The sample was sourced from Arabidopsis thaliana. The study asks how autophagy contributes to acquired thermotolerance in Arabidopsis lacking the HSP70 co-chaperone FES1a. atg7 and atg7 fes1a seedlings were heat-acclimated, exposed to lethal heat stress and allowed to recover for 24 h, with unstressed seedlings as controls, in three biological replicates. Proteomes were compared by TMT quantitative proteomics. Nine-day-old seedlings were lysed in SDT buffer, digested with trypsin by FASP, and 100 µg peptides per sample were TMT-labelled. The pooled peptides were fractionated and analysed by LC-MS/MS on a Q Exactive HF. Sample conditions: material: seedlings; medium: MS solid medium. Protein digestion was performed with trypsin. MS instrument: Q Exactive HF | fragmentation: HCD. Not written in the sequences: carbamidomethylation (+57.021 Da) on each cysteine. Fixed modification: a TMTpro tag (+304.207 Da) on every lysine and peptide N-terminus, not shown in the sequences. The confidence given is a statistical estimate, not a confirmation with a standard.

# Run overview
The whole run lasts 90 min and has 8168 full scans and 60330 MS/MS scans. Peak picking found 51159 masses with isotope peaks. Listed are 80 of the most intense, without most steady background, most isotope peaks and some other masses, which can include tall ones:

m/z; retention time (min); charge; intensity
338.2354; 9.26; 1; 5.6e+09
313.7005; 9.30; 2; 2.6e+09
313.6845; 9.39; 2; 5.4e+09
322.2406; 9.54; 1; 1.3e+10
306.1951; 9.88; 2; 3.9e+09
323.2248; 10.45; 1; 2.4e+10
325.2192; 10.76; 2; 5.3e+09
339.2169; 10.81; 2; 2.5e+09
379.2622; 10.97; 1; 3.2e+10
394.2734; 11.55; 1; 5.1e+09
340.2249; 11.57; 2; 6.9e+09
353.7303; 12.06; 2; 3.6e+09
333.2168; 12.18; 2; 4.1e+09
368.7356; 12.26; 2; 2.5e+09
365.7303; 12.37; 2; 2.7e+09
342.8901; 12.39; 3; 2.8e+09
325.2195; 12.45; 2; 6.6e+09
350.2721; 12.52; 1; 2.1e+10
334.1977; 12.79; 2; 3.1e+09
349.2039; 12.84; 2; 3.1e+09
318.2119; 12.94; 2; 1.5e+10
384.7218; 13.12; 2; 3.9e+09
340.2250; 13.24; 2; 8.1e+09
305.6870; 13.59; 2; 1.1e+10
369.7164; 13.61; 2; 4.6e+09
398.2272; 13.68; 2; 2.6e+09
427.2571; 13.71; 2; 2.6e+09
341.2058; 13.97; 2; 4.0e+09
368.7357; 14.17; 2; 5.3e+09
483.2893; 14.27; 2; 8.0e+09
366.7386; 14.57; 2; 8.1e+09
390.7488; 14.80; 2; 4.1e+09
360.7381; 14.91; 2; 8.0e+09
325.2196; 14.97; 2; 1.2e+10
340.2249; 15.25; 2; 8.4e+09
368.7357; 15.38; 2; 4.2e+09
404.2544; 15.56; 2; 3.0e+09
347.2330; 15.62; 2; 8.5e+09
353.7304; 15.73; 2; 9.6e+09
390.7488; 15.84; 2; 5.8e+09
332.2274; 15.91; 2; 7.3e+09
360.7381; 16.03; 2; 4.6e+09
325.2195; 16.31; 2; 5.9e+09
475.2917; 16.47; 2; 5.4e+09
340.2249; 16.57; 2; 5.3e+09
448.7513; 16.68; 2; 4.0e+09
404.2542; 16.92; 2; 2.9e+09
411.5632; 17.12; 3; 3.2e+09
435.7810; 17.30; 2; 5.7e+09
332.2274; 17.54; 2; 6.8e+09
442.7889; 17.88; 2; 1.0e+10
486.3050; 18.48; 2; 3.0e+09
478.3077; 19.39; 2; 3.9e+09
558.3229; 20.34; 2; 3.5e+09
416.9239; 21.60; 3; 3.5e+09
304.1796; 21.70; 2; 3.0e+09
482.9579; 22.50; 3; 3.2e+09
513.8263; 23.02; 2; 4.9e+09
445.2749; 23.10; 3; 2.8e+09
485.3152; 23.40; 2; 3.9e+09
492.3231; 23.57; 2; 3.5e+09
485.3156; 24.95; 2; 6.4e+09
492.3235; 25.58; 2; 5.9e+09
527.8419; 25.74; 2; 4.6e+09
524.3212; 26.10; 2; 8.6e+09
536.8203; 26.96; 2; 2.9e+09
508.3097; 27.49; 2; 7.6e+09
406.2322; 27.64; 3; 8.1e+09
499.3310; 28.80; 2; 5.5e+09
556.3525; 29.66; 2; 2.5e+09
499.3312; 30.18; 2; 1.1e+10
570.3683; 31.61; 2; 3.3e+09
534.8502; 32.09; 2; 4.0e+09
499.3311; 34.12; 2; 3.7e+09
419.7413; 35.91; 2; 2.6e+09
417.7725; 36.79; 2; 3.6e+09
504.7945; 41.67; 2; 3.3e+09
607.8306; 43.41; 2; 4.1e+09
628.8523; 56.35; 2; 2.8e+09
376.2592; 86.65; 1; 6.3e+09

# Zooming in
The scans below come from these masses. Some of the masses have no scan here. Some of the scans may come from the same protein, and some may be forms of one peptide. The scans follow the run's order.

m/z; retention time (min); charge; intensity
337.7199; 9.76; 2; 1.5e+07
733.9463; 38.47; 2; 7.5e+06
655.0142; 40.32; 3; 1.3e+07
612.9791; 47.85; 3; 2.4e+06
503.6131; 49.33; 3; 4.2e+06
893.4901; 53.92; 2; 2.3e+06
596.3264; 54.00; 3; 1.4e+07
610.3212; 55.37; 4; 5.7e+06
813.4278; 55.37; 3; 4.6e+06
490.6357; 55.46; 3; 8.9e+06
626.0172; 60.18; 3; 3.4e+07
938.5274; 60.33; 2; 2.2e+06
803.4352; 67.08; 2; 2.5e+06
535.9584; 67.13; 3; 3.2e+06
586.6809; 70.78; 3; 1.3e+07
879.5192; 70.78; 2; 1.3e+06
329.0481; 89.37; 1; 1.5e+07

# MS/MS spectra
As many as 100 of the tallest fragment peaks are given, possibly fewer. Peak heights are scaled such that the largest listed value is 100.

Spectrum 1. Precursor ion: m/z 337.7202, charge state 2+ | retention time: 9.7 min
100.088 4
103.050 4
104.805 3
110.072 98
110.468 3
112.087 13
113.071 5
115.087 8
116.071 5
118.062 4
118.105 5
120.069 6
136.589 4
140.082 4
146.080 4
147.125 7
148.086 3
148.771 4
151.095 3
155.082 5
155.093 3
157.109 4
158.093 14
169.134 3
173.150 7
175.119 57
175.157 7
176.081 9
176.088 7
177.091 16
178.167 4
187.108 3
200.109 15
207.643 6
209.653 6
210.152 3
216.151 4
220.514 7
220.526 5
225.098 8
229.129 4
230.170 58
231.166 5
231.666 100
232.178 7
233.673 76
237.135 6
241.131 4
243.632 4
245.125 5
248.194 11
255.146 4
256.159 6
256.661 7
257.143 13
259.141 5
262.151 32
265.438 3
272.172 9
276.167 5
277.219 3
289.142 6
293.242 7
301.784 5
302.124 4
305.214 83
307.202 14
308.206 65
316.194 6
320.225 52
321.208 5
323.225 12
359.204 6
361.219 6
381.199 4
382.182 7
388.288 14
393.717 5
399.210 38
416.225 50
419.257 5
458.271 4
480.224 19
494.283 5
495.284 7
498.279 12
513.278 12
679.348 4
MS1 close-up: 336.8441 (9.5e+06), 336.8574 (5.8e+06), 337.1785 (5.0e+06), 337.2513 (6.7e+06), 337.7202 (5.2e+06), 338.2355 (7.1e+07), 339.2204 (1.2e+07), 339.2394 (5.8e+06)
Fragment matches: -
Putative peptide: none found

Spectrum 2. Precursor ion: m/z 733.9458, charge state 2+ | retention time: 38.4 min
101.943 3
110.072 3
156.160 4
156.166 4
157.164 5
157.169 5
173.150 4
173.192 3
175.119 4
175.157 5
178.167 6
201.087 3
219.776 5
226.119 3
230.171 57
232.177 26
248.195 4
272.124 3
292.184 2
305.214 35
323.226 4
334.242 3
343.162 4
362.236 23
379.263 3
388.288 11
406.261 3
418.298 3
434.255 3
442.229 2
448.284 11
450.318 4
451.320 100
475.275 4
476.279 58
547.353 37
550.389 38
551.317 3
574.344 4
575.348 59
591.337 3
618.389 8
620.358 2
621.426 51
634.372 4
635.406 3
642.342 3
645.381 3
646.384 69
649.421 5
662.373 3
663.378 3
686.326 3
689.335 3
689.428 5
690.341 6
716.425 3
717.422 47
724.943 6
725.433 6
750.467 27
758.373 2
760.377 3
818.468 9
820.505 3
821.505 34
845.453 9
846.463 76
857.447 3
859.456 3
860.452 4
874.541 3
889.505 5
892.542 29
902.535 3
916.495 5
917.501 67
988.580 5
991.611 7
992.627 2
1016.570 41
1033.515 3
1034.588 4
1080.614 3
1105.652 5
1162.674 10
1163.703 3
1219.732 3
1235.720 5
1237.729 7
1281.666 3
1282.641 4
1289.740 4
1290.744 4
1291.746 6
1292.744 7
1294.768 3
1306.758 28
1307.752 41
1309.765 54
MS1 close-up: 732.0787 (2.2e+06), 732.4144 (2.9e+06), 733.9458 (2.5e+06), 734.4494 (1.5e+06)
Fragment matches: y1+ 451.320, b6+ 846.463, b4+ 646.384, b7+ 917.501, b3+ 575.348, b2+ 476.279, y3+ 621.426, b5+ 717.422, b8+ 1016.570, y2+ 550.389, a3+ 547.353, intact tag 305.214, y5+ 821.505, y6+ 892.542, y4+ 750.467, b1+ 362.236, a2+ 448.284, a6+ 818.468, a4+ 618.389, y7+ 991.611, parent-NH3++ 725.433, parent-H2O++ 724.943, a7+ 889.505, a5+ 689.428, a8+ 988.580, y8+ 1105.652, internal-AAEA 343.162, internal-AAE 272.124, a1+ 334.242, internal-AE 201.087
Putative peptide: GNVAAEAVK
Probability: 99%
Protein: Rhodanese-like domain-containing protein 15, chloroplastic (STR15, Q38853)

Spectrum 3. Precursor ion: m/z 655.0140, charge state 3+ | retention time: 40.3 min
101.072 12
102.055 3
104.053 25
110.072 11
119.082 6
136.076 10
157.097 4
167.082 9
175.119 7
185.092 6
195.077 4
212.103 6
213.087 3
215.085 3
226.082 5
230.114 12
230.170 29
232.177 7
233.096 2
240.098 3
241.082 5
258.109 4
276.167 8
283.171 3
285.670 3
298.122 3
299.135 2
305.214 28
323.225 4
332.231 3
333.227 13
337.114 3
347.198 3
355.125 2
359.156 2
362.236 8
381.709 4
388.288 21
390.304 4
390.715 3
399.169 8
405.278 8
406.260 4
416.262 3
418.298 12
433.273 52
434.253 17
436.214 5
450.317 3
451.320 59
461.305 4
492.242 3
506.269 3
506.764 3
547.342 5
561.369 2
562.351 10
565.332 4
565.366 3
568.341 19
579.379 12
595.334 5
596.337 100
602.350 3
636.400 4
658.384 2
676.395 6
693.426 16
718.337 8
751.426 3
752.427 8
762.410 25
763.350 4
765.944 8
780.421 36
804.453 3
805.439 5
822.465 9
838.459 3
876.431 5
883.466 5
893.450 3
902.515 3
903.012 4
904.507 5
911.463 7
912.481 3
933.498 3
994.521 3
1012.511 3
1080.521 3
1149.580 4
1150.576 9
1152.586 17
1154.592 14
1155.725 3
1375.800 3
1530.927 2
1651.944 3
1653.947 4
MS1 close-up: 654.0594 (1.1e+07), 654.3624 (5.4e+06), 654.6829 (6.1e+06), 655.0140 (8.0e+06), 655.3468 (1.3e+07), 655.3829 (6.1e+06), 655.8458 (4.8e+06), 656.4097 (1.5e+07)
Fragment matches: b3+ 596.337, y1+ 451.320, b2+ 433.273, b5+ 780.421, intact tag 305.214, b5-H2O+ 762.410, immonium M 104.053, a3+ 568.341, y3+ 693.426, internal-TQ 230.114, immonium Q 101.072, y2+ 579.379, y2-NH3+ 562.351, immonium Y 136.076, internal-PS-H2O 167.082, y4+ 822.465, b1+ 362.236, a2+ 405.278, a5+ 752.427, b6+ 911.463, internal-PS 185.092, internal-TQ-H2O 212.103, y3-NH3+ 676.395, y4-NH3+ 805.439, a6+ 883.466, internal-QE 258.109, internal-PS-CO 157.097, b7+ 1012.511, b6-H2O+ 893.450, immonium E 102.055, y5-NH3+ 933.498, y4-H2O+ 804.453, internal-MT-H2O 215.085, internal-QE-H2O 240.098, y2-H2O+ 561.369, internal-MT 233.096, internal-TQE 359.156
Putative peptide: GAYPSMTQENQK selected as M+1
Probability: 99%
Protein: Transportin-1 (TRN1, Q8H0U4)

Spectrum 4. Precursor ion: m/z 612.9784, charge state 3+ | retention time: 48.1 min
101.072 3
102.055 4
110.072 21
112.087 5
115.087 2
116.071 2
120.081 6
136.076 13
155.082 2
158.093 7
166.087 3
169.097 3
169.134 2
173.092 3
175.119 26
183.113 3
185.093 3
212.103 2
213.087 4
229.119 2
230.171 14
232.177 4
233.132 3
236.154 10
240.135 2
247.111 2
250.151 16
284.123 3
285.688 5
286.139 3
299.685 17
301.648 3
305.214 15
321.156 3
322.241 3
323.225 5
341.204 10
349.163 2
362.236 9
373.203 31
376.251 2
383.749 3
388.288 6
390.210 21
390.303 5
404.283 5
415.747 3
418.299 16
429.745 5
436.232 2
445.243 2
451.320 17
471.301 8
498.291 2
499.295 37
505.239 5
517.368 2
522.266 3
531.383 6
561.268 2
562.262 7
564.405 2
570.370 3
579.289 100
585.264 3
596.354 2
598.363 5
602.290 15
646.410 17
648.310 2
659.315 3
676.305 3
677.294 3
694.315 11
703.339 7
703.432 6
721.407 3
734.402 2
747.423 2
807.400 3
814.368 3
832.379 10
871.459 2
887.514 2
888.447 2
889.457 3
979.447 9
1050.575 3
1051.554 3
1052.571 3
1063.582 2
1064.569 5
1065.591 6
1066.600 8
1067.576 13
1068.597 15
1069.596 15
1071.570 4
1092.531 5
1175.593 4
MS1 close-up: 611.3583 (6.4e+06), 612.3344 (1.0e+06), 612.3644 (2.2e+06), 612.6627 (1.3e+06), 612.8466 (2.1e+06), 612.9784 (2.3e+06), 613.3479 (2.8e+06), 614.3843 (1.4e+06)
Fragment matches: b2+ 499.295, b4++ 373.203, y1+ 175.119, y4+ 390.210, immonium H 110.072, b3++ 299.685, b2++ 250.151, y6+ 602.290, intact tag 305.214, y8+ 832.379, b1+ 362.236, y9+ 979.447, a2+ 471.301, y1-NH3+ 158.093, y7+ 703.339, immonium F 120.081, b3+ 598.363, b5++ 429.745, y5+ 505.239, y10+ 1092.531, immonium R-NH3 112.087, immonium E 102.055, a3+ 570.370, y6-NH3+ 585.264, y8-H2O+ 814.368, internal-PDA 284.123, y6++ 301.648
Putative peptide: GHVM(ox)LFETPDASGR
Probability: 99%
Protein: NAD-dependent epimerase/dehydratase domain-containing protein (At2g02400, A0A654ERB4)

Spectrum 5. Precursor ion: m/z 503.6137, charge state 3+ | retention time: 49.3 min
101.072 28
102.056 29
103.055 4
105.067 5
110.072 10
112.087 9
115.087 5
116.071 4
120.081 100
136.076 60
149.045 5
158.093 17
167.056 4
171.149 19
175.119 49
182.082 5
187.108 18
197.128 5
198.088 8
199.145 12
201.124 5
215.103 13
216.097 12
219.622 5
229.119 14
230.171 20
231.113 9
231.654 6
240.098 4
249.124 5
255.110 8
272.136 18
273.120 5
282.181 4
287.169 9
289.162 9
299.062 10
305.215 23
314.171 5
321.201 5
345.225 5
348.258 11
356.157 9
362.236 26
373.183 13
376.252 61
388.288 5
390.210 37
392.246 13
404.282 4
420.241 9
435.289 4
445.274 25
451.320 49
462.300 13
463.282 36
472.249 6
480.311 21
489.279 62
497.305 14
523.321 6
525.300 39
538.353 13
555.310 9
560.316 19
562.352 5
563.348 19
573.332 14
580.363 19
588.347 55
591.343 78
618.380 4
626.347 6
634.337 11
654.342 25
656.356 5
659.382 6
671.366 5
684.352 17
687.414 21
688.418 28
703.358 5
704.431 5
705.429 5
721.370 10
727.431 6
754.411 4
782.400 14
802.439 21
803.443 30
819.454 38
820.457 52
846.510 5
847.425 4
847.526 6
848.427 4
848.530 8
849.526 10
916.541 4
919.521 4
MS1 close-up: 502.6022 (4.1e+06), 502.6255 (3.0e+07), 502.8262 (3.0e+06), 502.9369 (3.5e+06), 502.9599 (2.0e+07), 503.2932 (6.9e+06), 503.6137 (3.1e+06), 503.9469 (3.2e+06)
Fragment matches: immonium F 120.081, immonium Y 136.076, y1+ 451.320, b2+ 525.300, immonium E 102.056, immonium Q 101.072, b1+ 362.236, b3+ 654.342, intact tag 305.215, y2+ 580.363, a2+ 497.305, b4+ 782.400, a3+ 626.347, y3+ 727.431, y2-H2O+ 562.352, a4+ 754.411
Putative peptide: GYEQFEK
Probability: 98%
Protein: Transportin-1 (TRN1, Q8H0U4)
Further peaks fit a co-eluting peptide: ASQLDVVVTNR/3 at m/z 502.63, with y1+ 175.119, y2+ 289.162, y3+ 390.210, b2+ 463.282, y4+ 489.279, y5+ 588.347, b3+ 591.343, y6+ 687.414, b4+ 704.431, y7+ 802.439, b5+ 819.454

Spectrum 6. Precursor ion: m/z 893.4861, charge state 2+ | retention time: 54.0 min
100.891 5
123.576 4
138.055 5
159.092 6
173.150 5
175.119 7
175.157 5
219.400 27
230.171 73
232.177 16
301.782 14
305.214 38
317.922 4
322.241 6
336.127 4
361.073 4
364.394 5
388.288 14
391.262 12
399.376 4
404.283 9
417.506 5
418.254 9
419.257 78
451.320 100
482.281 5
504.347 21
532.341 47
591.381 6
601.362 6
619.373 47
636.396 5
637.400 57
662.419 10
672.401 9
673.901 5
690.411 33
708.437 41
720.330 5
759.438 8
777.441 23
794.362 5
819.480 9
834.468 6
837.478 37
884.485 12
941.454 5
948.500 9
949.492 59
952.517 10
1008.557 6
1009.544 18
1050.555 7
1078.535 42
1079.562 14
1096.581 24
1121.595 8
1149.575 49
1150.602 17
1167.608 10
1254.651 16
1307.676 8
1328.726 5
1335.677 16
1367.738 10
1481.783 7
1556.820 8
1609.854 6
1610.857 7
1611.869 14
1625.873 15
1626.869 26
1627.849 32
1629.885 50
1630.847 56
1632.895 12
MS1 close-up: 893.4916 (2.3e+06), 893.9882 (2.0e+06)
Fragment matches: y1+ 451.320, b1+ 419.257, b7+ 949.492, y2+ 637.400, b9+ 1149.575, b3+ 619.373, b2+ 532.341, b8+ 1078.535, y3+ 708.437, intact tag 305.214, y4+ 837.478, b4+ 690.411, b5+ 777.441, a2+ 504.347, parent-H2O++ 884.485, a1+ 391.262, y8+ 1167.608, a4+ 662.419, y5+ 952.517, b4-H2O+ 672.401, y4-H2O+ 819.480, b5-H2O+ 759.438, immonium W 159.092, a3+ 591.381, b6+ 834.468, b3-H2O+ 601.362
Putative peptide: NLSASGDEAWK
Probability: 99%
Protein: Transportin-1 (TRN1, Q8H0U4)

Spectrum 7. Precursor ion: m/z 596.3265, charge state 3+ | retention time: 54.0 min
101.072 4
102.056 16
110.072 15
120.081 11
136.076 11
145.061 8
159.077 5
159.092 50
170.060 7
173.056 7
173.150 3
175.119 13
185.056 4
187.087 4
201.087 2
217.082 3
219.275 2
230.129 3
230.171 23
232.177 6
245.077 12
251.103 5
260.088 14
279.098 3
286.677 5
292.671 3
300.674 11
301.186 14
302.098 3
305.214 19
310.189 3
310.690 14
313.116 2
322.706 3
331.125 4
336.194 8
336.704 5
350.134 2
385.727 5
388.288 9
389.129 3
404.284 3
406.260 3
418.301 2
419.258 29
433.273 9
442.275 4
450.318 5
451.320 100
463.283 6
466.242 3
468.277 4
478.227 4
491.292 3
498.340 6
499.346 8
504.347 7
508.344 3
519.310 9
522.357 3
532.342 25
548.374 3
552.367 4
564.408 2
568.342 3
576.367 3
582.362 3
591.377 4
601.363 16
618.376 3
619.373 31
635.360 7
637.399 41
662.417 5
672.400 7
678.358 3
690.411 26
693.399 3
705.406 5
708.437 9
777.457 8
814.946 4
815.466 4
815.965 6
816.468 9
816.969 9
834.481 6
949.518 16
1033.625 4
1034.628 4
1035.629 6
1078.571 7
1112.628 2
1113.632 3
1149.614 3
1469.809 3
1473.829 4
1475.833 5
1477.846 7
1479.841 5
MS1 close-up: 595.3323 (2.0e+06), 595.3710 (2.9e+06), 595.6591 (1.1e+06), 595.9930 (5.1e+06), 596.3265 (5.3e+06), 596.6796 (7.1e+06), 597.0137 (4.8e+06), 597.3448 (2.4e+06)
Fragment matches: y1+ 451.320, immonium W 159.092, y2+ 637.399, b3+ 619.373, b1+ 419.258, b4+ 690.411, b2+ 532.342, intact tag 305.214, immonium E 102.056, b3-H2O+ 601.363, y2-NH3++ 310.690, internal-SGD 260.088, internal-DE 245.077, y3+ 708.437, internal-SG 145.061, a2+ 504.347, internal-GD 173.056, b4-H2O+ 672.400, internal-SA 159.077, a4+ 662.417, a3+ 591.377, internal-ASGD 331.125, internal-GDE 302.098, internal-DE-CO 217.082, internal-SGDE 389.129, internal-EA 201.087
Putative peptide: NLSASGDEAWK selected as M+1
Probability: 99%
Protein: Transportin-1 (TRN1, Q8H0U4)

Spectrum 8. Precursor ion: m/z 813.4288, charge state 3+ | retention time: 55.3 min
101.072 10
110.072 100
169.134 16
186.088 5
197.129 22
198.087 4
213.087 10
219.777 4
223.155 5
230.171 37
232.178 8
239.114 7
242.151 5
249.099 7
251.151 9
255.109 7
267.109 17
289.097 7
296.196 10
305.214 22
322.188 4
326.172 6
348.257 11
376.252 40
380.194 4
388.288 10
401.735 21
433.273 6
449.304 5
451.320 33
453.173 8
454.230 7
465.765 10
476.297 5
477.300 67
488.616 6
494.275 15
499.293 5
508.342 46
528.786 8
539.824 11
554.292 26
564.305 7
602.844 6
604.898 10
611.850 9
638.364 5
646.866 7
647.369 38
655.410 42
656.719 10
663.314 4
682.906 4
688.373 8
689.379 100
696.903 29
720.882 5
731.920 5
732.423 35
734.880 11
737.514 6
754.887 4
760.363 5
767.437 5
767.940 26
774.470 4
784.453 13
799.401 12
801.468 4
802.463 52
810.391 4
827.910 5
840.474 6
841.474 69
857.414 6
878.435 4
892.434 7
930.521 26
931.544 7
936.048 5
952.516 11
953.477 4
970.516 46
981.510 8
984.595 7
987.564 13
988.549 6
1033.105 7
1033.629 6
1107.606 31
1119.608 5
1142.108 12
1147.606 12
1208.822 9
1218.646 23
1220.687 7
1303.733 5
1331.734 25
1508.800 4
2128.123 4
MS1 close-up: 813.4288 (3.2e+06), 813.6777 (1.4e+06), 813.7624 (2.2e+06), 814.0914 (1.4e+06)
Fragment matches: immonium H 110.072, b4+ 689.379, y5+ 841.474, b2+ 477.300, b5+ 802.463, y2+ 508.342, y6+ 970.516, y3+ 655.410, b1+ 376.252, y1+ 451.320, y7++ 554.292, b6+ 930.521, intact tag 305.214, internal-HE 267.109, y4+ 784.453, b12++ 799.401, a1+ 348.257, b11++ 734.880, immonium Q 101.072, internal-PD 213.087, internal-LH 251.151, internal-HEGE 453.173, internal-PDIQ 454.230, internal-HE-H2O 249.099, b14++ 892.434, internal-HE-CO 239.114, internal-GCA 289.097, internal-PDI 326.172, a2+ 449.304, internal-IQ 242.151, internal-QG 186.088, internal-LH-CO 223.155, b13++ 827.910, a5+ 774.470, internal-LHE 380.194, y12-NH3++ 810.391, internal-ALH 322.188
Putative peptide: ATPDIQGCALHEGEFGK
Probability: 99%
Protein: Bet v I/Major latex protein domain-containing protein (At1g23130, A0A5S9VMU6)

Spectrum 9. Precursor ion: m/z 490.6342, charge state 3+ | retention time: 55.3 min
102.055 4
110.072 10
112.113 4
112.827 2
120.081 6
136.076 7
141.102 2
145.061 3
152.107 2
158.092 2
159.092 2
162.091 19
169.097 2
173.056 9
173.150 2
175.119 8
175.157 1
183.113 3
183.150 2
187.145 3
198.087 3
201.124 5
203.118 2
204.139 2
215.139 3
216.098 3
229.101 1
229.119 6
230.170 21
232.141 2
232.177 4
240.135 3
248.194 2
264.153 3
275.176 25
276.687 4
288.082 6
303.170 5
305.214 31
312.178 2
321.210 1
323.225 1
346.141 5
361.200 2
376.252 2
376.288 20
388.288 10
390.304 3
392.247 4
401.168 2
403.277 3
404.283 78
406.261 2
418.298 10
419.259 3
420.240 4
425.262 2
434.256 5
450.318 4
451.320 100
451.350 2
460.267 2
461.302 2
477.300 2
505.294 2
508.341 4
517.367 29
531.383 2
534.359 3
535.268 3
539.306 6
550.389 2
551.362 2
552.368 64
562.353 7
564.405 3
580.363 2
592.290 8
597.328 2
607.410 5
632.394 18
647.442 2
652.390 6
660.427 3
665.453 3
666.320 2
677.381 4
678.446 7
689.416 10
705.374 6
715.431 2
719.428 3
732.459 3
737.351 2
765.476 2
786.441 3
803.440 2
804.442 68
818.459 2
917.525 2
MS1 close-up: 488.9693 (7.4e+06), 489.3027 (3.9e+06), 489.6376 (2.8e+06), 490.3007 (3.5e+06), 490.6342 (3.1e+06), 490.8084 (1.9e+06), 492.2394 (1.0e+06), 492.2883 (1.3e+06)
Fragment matches: y1+ 451.320, b1+ 404.283, b5+ 804.442, y2+ 552.368, intact tag 305.214, b2+ 517.367, a1+ 376.288, b3+ 632.394, b4+ 689.416, internal-DG 173.056, internal-DGD 288.082, internal-ID 229.119, internal-ID-CO 201.124, y2++ 276.687, internal-DG-CO 145.061, internal-LT-CO 187.145, internal-LT 215.139, y3+ 665.453, y2-H2O+ 534.359, y3-H2O+ 647.442, b6+ 917.525, internal-IDGD 401.168
Putative peptide: VIDGDLTK selected as M+1
Probability: 99%
Protein: Bet v I/Major latex protein domain-containing protein (At1g23130, A0A5S9VMU6)

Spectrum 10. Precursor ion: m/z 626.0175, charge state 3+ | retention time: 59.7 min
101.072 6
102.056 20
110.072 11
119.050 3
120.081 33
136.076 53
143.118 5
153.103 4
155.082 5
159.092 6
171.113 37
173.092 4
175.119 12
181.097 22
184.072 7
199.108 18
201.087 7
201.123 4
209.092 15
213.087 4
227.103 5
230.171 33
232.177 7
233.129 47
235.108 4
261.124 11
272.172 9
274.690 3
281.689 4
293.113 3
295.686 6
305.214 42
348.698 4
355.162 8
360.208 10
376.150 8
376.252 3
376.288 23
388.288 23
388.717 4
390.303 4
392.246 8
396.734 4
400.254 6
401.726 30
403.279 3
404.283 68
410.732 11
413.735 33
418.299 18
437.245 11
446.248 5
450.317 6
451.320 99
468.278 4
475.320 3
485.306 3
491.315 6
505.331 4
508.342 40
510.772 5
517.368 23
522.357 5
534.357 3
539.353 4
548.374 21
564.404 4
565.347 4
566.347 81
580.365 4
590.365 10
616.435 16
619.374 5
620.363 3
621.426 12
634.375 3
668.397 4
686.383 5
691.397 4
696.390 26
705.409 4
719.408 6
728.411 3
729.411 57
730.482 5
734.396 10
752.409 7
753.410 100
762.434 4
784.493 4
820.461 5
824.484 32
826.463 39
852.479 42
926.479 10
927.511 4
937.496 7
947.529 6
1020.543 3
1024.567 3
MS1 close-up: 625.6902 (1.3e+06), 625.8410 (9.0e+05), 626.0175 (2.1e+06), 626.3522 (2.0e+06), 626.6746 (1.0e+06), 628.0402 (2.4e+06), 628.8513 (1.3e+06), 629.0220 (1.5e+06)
Fragment matches: b4+ 753.410, y1+ 451.320, y2+ 566.347, b1+ 404.283, y3+ 729.411, immonium Y 136.076, internal-PY-CO 233.129, b5+ 852.479, intact tag 305.214, y4+ 826.463, internal-PT-CO 171.113, y4++ 413.735, a5+ 824.484, b3+ 696.390, a1+ 376.288, internal-PT-H2O 181.097, immonium E 102.056, internal-PT 199.108, internal-PY 261.124, internal-PYD 376.150, a3+ 668.397, a2+ 539.353, y5+ 927.511, y6+ 1024.567, internal-YE 293.113
Putative peptide: VYEGVPTPYDK
Probability: 99%
Protein: Large ribosomal subunit protein uL13w (RPL13AD, Q9FKC0)

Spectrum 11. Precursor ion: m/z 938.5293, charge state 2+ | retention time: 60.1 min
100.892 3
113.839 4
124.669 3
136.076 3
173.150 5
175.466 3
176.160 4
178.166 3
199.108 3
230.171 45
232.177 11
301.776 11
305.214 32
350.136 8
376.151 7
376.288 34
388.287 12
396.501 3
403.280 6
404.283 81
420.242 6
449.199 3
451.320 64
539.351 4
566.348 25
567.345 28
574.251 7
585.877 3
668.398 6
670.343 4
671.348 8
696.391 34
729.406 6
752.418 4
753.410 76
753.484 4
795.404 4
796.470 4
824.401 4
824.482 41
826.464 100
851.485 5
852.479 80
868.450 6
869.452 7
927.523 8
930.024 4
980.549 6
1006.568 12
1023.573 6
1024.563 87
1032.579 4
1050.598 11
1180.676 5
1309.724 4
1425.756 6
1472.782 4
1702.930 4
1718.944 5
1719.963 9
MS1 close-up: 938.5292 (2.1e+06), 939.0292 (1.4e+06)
The same neutral mass as scan 10, in a different charge state and at about the same time. The peaks in common include scan 10's b3+, b4+, b5+, y1+, y2+, y3+, y4+ and y6+.
Fragment matches: y4+ 826.464, y6+ 1024.563, b1+ 404.283, b5+ 852.479, b4+ 753.410, y1+ 451.320, a5+ 824.482, b3+ 696.391, a1+ 376.288, intact tag 305.214, b2+ 567.345, y2+ 566.348, internal-YEG 350.136, internal-PTPYD 574.251, internal-PYD 376.151, y3+ 729.406, a3+ 668.398, a2+ 539.351, b7-H2O+ 1032.579, internal-PT 199.108, immonium Y 136.076
Putative peptide: VYEGVPTPYDK
Probability: 90%
Protein: Large ribosomal subunit protein uL13w (RPL13AD, Q9FKC0)

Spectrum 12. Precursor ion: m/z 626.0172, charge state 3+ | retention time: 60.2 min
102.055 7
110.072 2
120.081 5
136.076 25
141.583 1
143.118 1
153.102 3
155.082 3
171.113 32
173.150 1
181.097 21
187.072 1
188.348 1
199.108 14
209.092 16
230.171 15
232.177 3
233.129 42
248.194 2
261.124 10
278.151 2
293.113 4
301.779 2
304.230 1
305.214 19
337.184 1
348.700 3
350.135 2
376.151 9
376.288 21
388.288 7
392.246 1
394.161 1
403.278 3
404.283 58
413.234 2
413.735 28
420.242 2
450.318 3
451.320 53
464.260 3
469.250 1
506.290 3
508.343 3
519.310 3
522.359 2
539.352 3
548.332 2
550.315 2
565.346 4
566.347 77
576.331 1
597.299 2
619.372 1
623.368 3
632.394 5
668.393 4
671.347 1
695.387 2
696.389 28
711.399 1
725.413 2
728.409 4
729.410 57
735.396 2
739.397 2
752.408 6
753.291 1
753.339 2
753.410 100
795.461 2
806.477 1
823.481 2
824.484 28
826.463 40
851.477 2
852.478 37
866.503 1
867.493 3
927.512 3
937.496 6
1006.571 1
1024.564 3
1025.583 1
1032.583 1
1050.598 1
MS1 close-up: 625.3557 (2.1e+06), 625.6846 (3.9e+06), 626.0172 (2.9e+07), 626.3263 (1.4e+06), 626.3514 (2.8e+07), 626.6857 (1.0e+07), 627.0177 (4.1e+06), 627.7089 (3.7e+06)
The same precursor as scan 10. Recurring here: that scan's b5+, y1+, y2+, y3+, y4+, y4++, y5+ and y6+.
Fragment matches: b4+ 753.410, y2+ 566.347, b1+ 404.283, y3+ 729.410, y1+ 451.320, internal-PY-CO 233.129, y4+ 826.463, b5+ 852.478, internal-PT-CO 171.113, b3+ 696.389, y4++ 413.735, a5+ 824.484, immonium Y 136.076, a1+ 376.288, internal-PT-H2O 181.097, intact tag 305.214, internal-PT 199.108, internal-PY 261.124, internal-PYD 376.151, immonium E 102.055, a3+ 668.393, internal-YE 293.113, a2+ 539.352, y5+ 927.512, y6+ 1024.564, y5++ 464.260, a4+ 725.413, y2-H2O+ 548.332, b4-H2O+ 735.396, internal-YEG 350.135, internal-EG 187.072, y3-H2O+ 711.399
Putative peptide: VYEGVPTPYDK
Probability: 99%
Protein: Large ribosomal subunit protein uL13w (RPL13AD, Q9FKC0)

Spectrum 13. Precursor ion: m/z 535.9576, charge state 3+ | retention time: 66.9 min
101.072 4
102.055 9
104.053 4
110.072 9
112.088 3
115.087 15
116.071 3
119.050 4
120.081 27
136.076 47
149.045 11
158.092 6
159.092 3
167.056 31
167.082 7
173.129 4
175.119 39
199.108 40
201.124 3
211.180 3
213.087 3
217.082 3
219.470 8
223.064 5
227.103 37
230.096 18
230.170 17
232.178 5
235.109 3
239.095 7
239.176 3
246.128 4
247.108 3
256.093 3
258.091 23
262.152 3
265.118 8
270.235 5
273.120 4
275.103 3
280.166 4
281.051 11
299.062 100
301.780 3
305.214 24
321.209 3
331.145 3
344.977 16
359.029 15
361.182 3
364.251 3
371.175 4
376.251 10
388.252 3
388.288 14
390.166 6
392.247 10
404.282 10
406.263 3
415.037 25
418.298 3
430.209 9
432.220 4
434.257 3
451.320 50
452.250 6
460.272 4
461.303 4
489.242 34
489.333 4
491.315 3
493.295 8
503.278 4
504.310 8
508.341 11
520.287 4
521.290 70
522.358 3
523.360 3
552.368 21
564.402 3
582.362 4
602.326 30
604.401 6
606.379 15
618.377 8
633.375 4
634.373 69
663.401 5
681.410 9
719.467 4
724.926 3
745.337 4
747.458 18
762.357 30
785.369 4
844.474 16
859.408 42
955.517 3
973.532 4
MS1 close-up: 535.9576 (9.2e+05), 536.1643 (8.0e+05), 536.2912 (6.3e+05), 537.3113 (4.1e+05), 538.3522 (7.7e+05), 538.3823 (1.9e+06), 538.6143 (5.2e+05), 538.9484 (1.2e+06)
Fragment matches: b2+ 521.290, b3+ 634.373, y8+ 859.408, y1+ 175.119, y5+ 489.242, y6+ 602.326, y7+ 762.357, intact tag 305.214, b4+ 747.458, a3+ 606.379, b1+ 392.247, immonium E 102.055, y8++ 430.209, a2+ 493.295, y1-NH3+ 158.092, y4+ 432.220, a4+ 719.467, b2-H2O+ 503.278, y7-NH3+ 745.337, internal-LPC 371.175, y2-NH3+ 273.120, immonium R-NH3 112.088, internal-CLG 331.145, y3+ 361.182, a1+ 364.251
Putative peptide: SELLPCLGAADR
Probability: 99%
Protein: Transportin-1 (TRN1, Q8H0U4)

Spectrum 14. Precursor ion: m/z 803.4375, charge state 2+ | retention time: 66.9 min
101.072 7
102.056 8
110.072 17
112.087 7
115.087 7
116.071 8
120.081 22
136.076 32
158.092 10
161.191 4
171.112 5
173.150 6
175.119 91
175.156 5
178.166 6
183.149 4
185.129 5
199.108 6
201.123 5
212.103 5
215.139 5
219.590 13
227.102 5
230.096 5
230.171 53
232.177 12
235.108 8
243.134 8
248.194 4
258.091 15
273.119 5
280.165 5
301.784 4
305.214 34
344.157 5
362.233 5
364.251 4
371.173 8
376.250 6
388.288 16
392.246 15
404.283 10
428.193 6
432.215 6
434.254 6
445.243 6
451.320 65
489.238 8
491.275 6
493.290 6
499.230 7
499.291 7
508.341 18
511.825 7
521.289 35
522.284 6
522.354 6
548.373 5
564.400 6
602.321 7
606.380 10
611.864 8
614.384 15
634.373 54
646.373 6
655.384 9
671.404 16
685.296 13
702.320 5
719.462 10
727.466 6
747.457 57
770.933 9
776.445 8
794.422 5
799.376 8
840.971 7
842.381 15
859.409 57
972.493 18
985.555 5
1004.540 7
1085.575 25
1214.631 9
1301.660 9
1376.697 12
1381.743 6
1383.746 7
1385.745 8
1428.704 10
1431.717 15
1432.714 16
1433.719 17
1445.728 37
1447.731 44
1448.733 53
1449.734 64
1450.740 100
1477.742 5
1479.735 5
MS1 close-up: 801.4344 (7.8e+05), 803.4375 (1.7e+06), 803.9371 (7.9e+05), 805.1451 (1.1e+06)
Same neutral mass as scan 13, in a different charge state and at about the same time. The peaks in common include that scan's b2+, b3+, b4+, y1+, y4+, y5+, y6+ and y8+.
Fragment matches: y1+ 175.119, y8+ 859.409, b4+ 747.457, b3+ 634.373, b2+ 521.289, intact tag 305.214, y10+ 1085.575, y9+ 972.493, b1+ 392.246, y8-NH3+ 842.381, y1-NH3+ 158.092, a4+ 719.462, a3+ 606.380, internal-LPC 371.173, y5+ 489.238, immonium E 102.056, b6+ 1004.540, y6+ 602.321, internal-PCLGA 499.230, immonium R-NH3 112.087, a2+ 493.290, y4+ 432.215, internal-PCLG 428.193, y2-NH3+ 273.119, y3-NH3+ 344.157, parent-H2O++ 794.422, a1+ 364.251
Putative peptide: SELLPCLGAADR
Probability: 99%
Protein: Transportin-1 (TRN1, Q8H0U4)

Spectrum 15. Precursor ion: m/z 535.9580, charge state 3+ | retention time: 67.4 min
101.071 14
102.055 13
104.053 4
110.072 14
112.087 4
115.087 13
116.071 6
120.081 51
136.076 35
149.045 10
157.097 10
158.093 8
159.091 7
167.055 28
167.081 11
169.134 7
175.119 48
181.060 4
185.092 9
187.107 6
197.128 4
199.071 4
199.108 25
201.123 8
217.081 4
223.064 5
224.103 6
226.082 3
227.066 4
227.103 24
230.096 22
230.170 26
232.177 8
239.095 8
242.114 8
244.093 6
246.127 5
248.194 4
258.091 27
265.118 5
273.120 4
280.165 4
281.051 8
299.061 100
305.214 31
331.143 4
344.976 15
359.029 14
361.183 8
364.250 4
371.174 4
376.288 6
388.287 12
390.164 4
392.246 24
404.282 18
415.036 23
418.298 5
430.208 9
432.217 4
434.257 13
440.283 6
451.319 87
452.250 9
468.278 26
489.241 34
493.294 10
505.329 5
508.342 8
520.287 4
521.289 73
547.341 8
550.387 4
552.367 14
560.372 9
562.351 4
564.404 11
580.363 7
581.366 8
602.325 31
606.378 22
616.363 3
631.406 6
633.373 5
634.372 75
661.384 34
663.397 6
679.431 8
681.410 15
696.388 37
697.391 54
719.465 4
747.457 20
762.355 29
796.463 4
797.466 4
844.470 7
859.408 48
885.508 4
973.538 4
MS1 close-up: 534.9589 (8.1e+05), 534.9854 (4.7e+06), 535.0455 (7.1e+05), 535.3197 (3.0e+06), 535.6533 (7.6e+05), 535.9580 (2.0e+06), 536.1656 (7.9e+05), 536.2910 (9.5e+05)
Same precursor as scan 13. The peaks in common include that scan's y1+, y3+, y4+, y5+, y6+, y7+, y8+ and y8++.
Fragment matches: b3+ 634.372, b2+ 521.289, y8+ 859.408, y1+ 175.119, y5+ 489.241, y6+ 602.325, intact tag 305.214, y7+ 762.355, b1+ 392.246, a3+ 606.378, b4+ 747.457, immonium E 102.055, a2+ 493.294, y8++ 430.208, y1-NH3+ 158.093, y3+ 361.183, internal-LPC 371.174, y2-NH3+ 273.120, a4+ 719.465, immonium R-NH3 112.087, a1+ 364.250, y4+ 432.217, internal-CLG 331.143, b3-H2O+ 616.363
Putative peptide: SELLPCLGAADR
Probability: 99%
Protein: Transportin-1 (TRN1, Q8H0U4)

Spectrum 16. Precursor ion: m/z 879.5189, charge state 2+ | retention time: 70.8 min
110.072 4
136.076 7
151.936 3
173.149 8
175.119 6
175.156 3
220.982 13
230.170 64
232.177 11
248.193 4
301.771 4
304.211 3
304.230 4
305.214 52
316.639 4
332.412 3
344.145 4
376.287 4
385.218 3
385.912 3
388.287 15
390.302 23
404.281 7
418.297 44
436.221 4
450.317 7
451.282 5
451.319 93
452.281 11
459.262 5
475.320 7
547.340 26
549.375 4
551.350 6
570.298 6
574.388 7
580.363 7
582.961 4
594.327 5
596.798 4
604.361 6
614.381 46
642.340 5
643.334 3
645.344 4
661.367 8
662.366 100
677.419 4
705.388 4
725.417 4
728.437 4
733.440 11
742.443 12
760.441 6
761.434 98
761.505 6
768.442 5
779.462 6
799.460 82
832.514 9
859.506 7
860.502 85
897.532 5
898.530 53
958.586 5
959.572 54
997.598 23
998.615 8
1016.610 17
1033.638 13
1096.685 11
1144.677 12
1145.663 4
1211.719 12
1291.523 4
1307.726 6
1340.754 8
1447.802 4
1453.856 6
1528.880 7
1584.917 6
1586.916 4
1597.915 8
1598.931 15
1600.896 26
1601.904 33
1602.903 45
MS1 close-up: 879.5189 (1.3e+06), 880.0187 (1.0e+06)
Fragment matches: b3+ 662.366, b4+ 761.434, y1+ 451.319, b5+ 860.502, y4+ 799.460, b6+ 959.572, y5+ 898.530, intact tag 305.214, y2+ 614.381, b1+ 418.297, b2+ 547.340, y6+ 997.598, a1+ 390.302, y3+ 742.443, a4+ 733.440, a5+ 832.514, immonium Y 136.076, b9+ 1307.726, y3-NH3+ 725.417, internal-EDV 344.145
Putative peptide: LEDVVVGQYK
Probability: 99%
Protein: Glucose-6-phosphate 1-dehydrogenase 1, chloroplastic (G6PD1, Q43727)

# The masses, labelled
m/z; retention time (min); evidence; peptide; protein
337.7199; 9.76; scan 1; no label; -
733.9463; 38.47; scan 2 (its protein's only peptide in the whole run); GNVAAEAVK; STR15 (rests on one peptide)
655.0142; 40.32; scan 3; GAYPSMTQENQK selected as M+1; TRN1
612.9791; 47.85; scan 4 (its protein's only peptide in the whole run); GHVM(ox)LFETPDASGR; NAD-dependent epimerase/dehydratase domain-containing protein (A0A654ERB4) (rests on one peptide)
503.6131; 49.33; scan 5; GYEQFEK; TRN1
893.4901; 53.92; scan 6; NLSASGDEAWK; TRN1
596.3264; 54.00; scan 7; NLSASGDEAWK selected as M+1; TRN1
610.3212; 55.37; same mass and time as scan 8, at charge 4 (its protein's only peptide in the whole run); ATPDIQGCALHEGEFGK; Bet v I/Major latex protein domain-containing protein (A0A5S9VMU6) (rests on one peptide)
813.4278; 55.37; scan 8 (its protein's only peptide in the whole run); ATPDIQGCALHEGEFGK; Bet v I/Major latex protein domain-containing protein (A0A5S9VMU6) (rests on one peptide)
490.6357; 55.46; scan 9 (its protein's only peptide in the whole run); VIDGDLTK selected as M+1; Bet v I/Major latex protein domain-containing protein (A0A5S9VMU6) (rests on one peptide)
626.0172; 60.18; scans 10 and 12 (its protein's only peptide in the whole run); VYEGVPTPYDK; RPL13AD (rests on one peptide)
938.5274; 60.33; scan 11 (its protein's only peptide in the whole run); VYEGVPTPYDK; RPL13AD (rests on one peptide)
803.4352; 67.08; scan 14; SELLPCLGAADR; TRN1
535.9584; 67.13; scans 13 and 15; SELLPCLGAADR; TRN1
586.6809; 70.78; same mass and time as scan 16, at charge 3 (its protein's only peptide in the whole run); LEDVVVGQYK; G6PD1 (rests on one peptide)
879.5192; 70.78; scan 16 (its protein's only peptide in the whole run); LEDVVVGQYK; G6PD1 (rests on one peptide)
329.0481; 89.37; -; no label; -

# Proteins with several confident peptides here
- Scans 3, 5, 6, 7, 13, 14 and 15: 4 peptides of Transportin-1 (TRN1, Q8H0U4). These scans cover residues 82-93, 97-108, 398-408 and 474-480 of its 891 residues.
- Scans 8 and 9: 2 peptides of Bet v I/Major latex protein domain-containing protein (At1g23130, A0A5S9VMU6). These scans cover residues 41-57 and 93-100 of its 160 residues.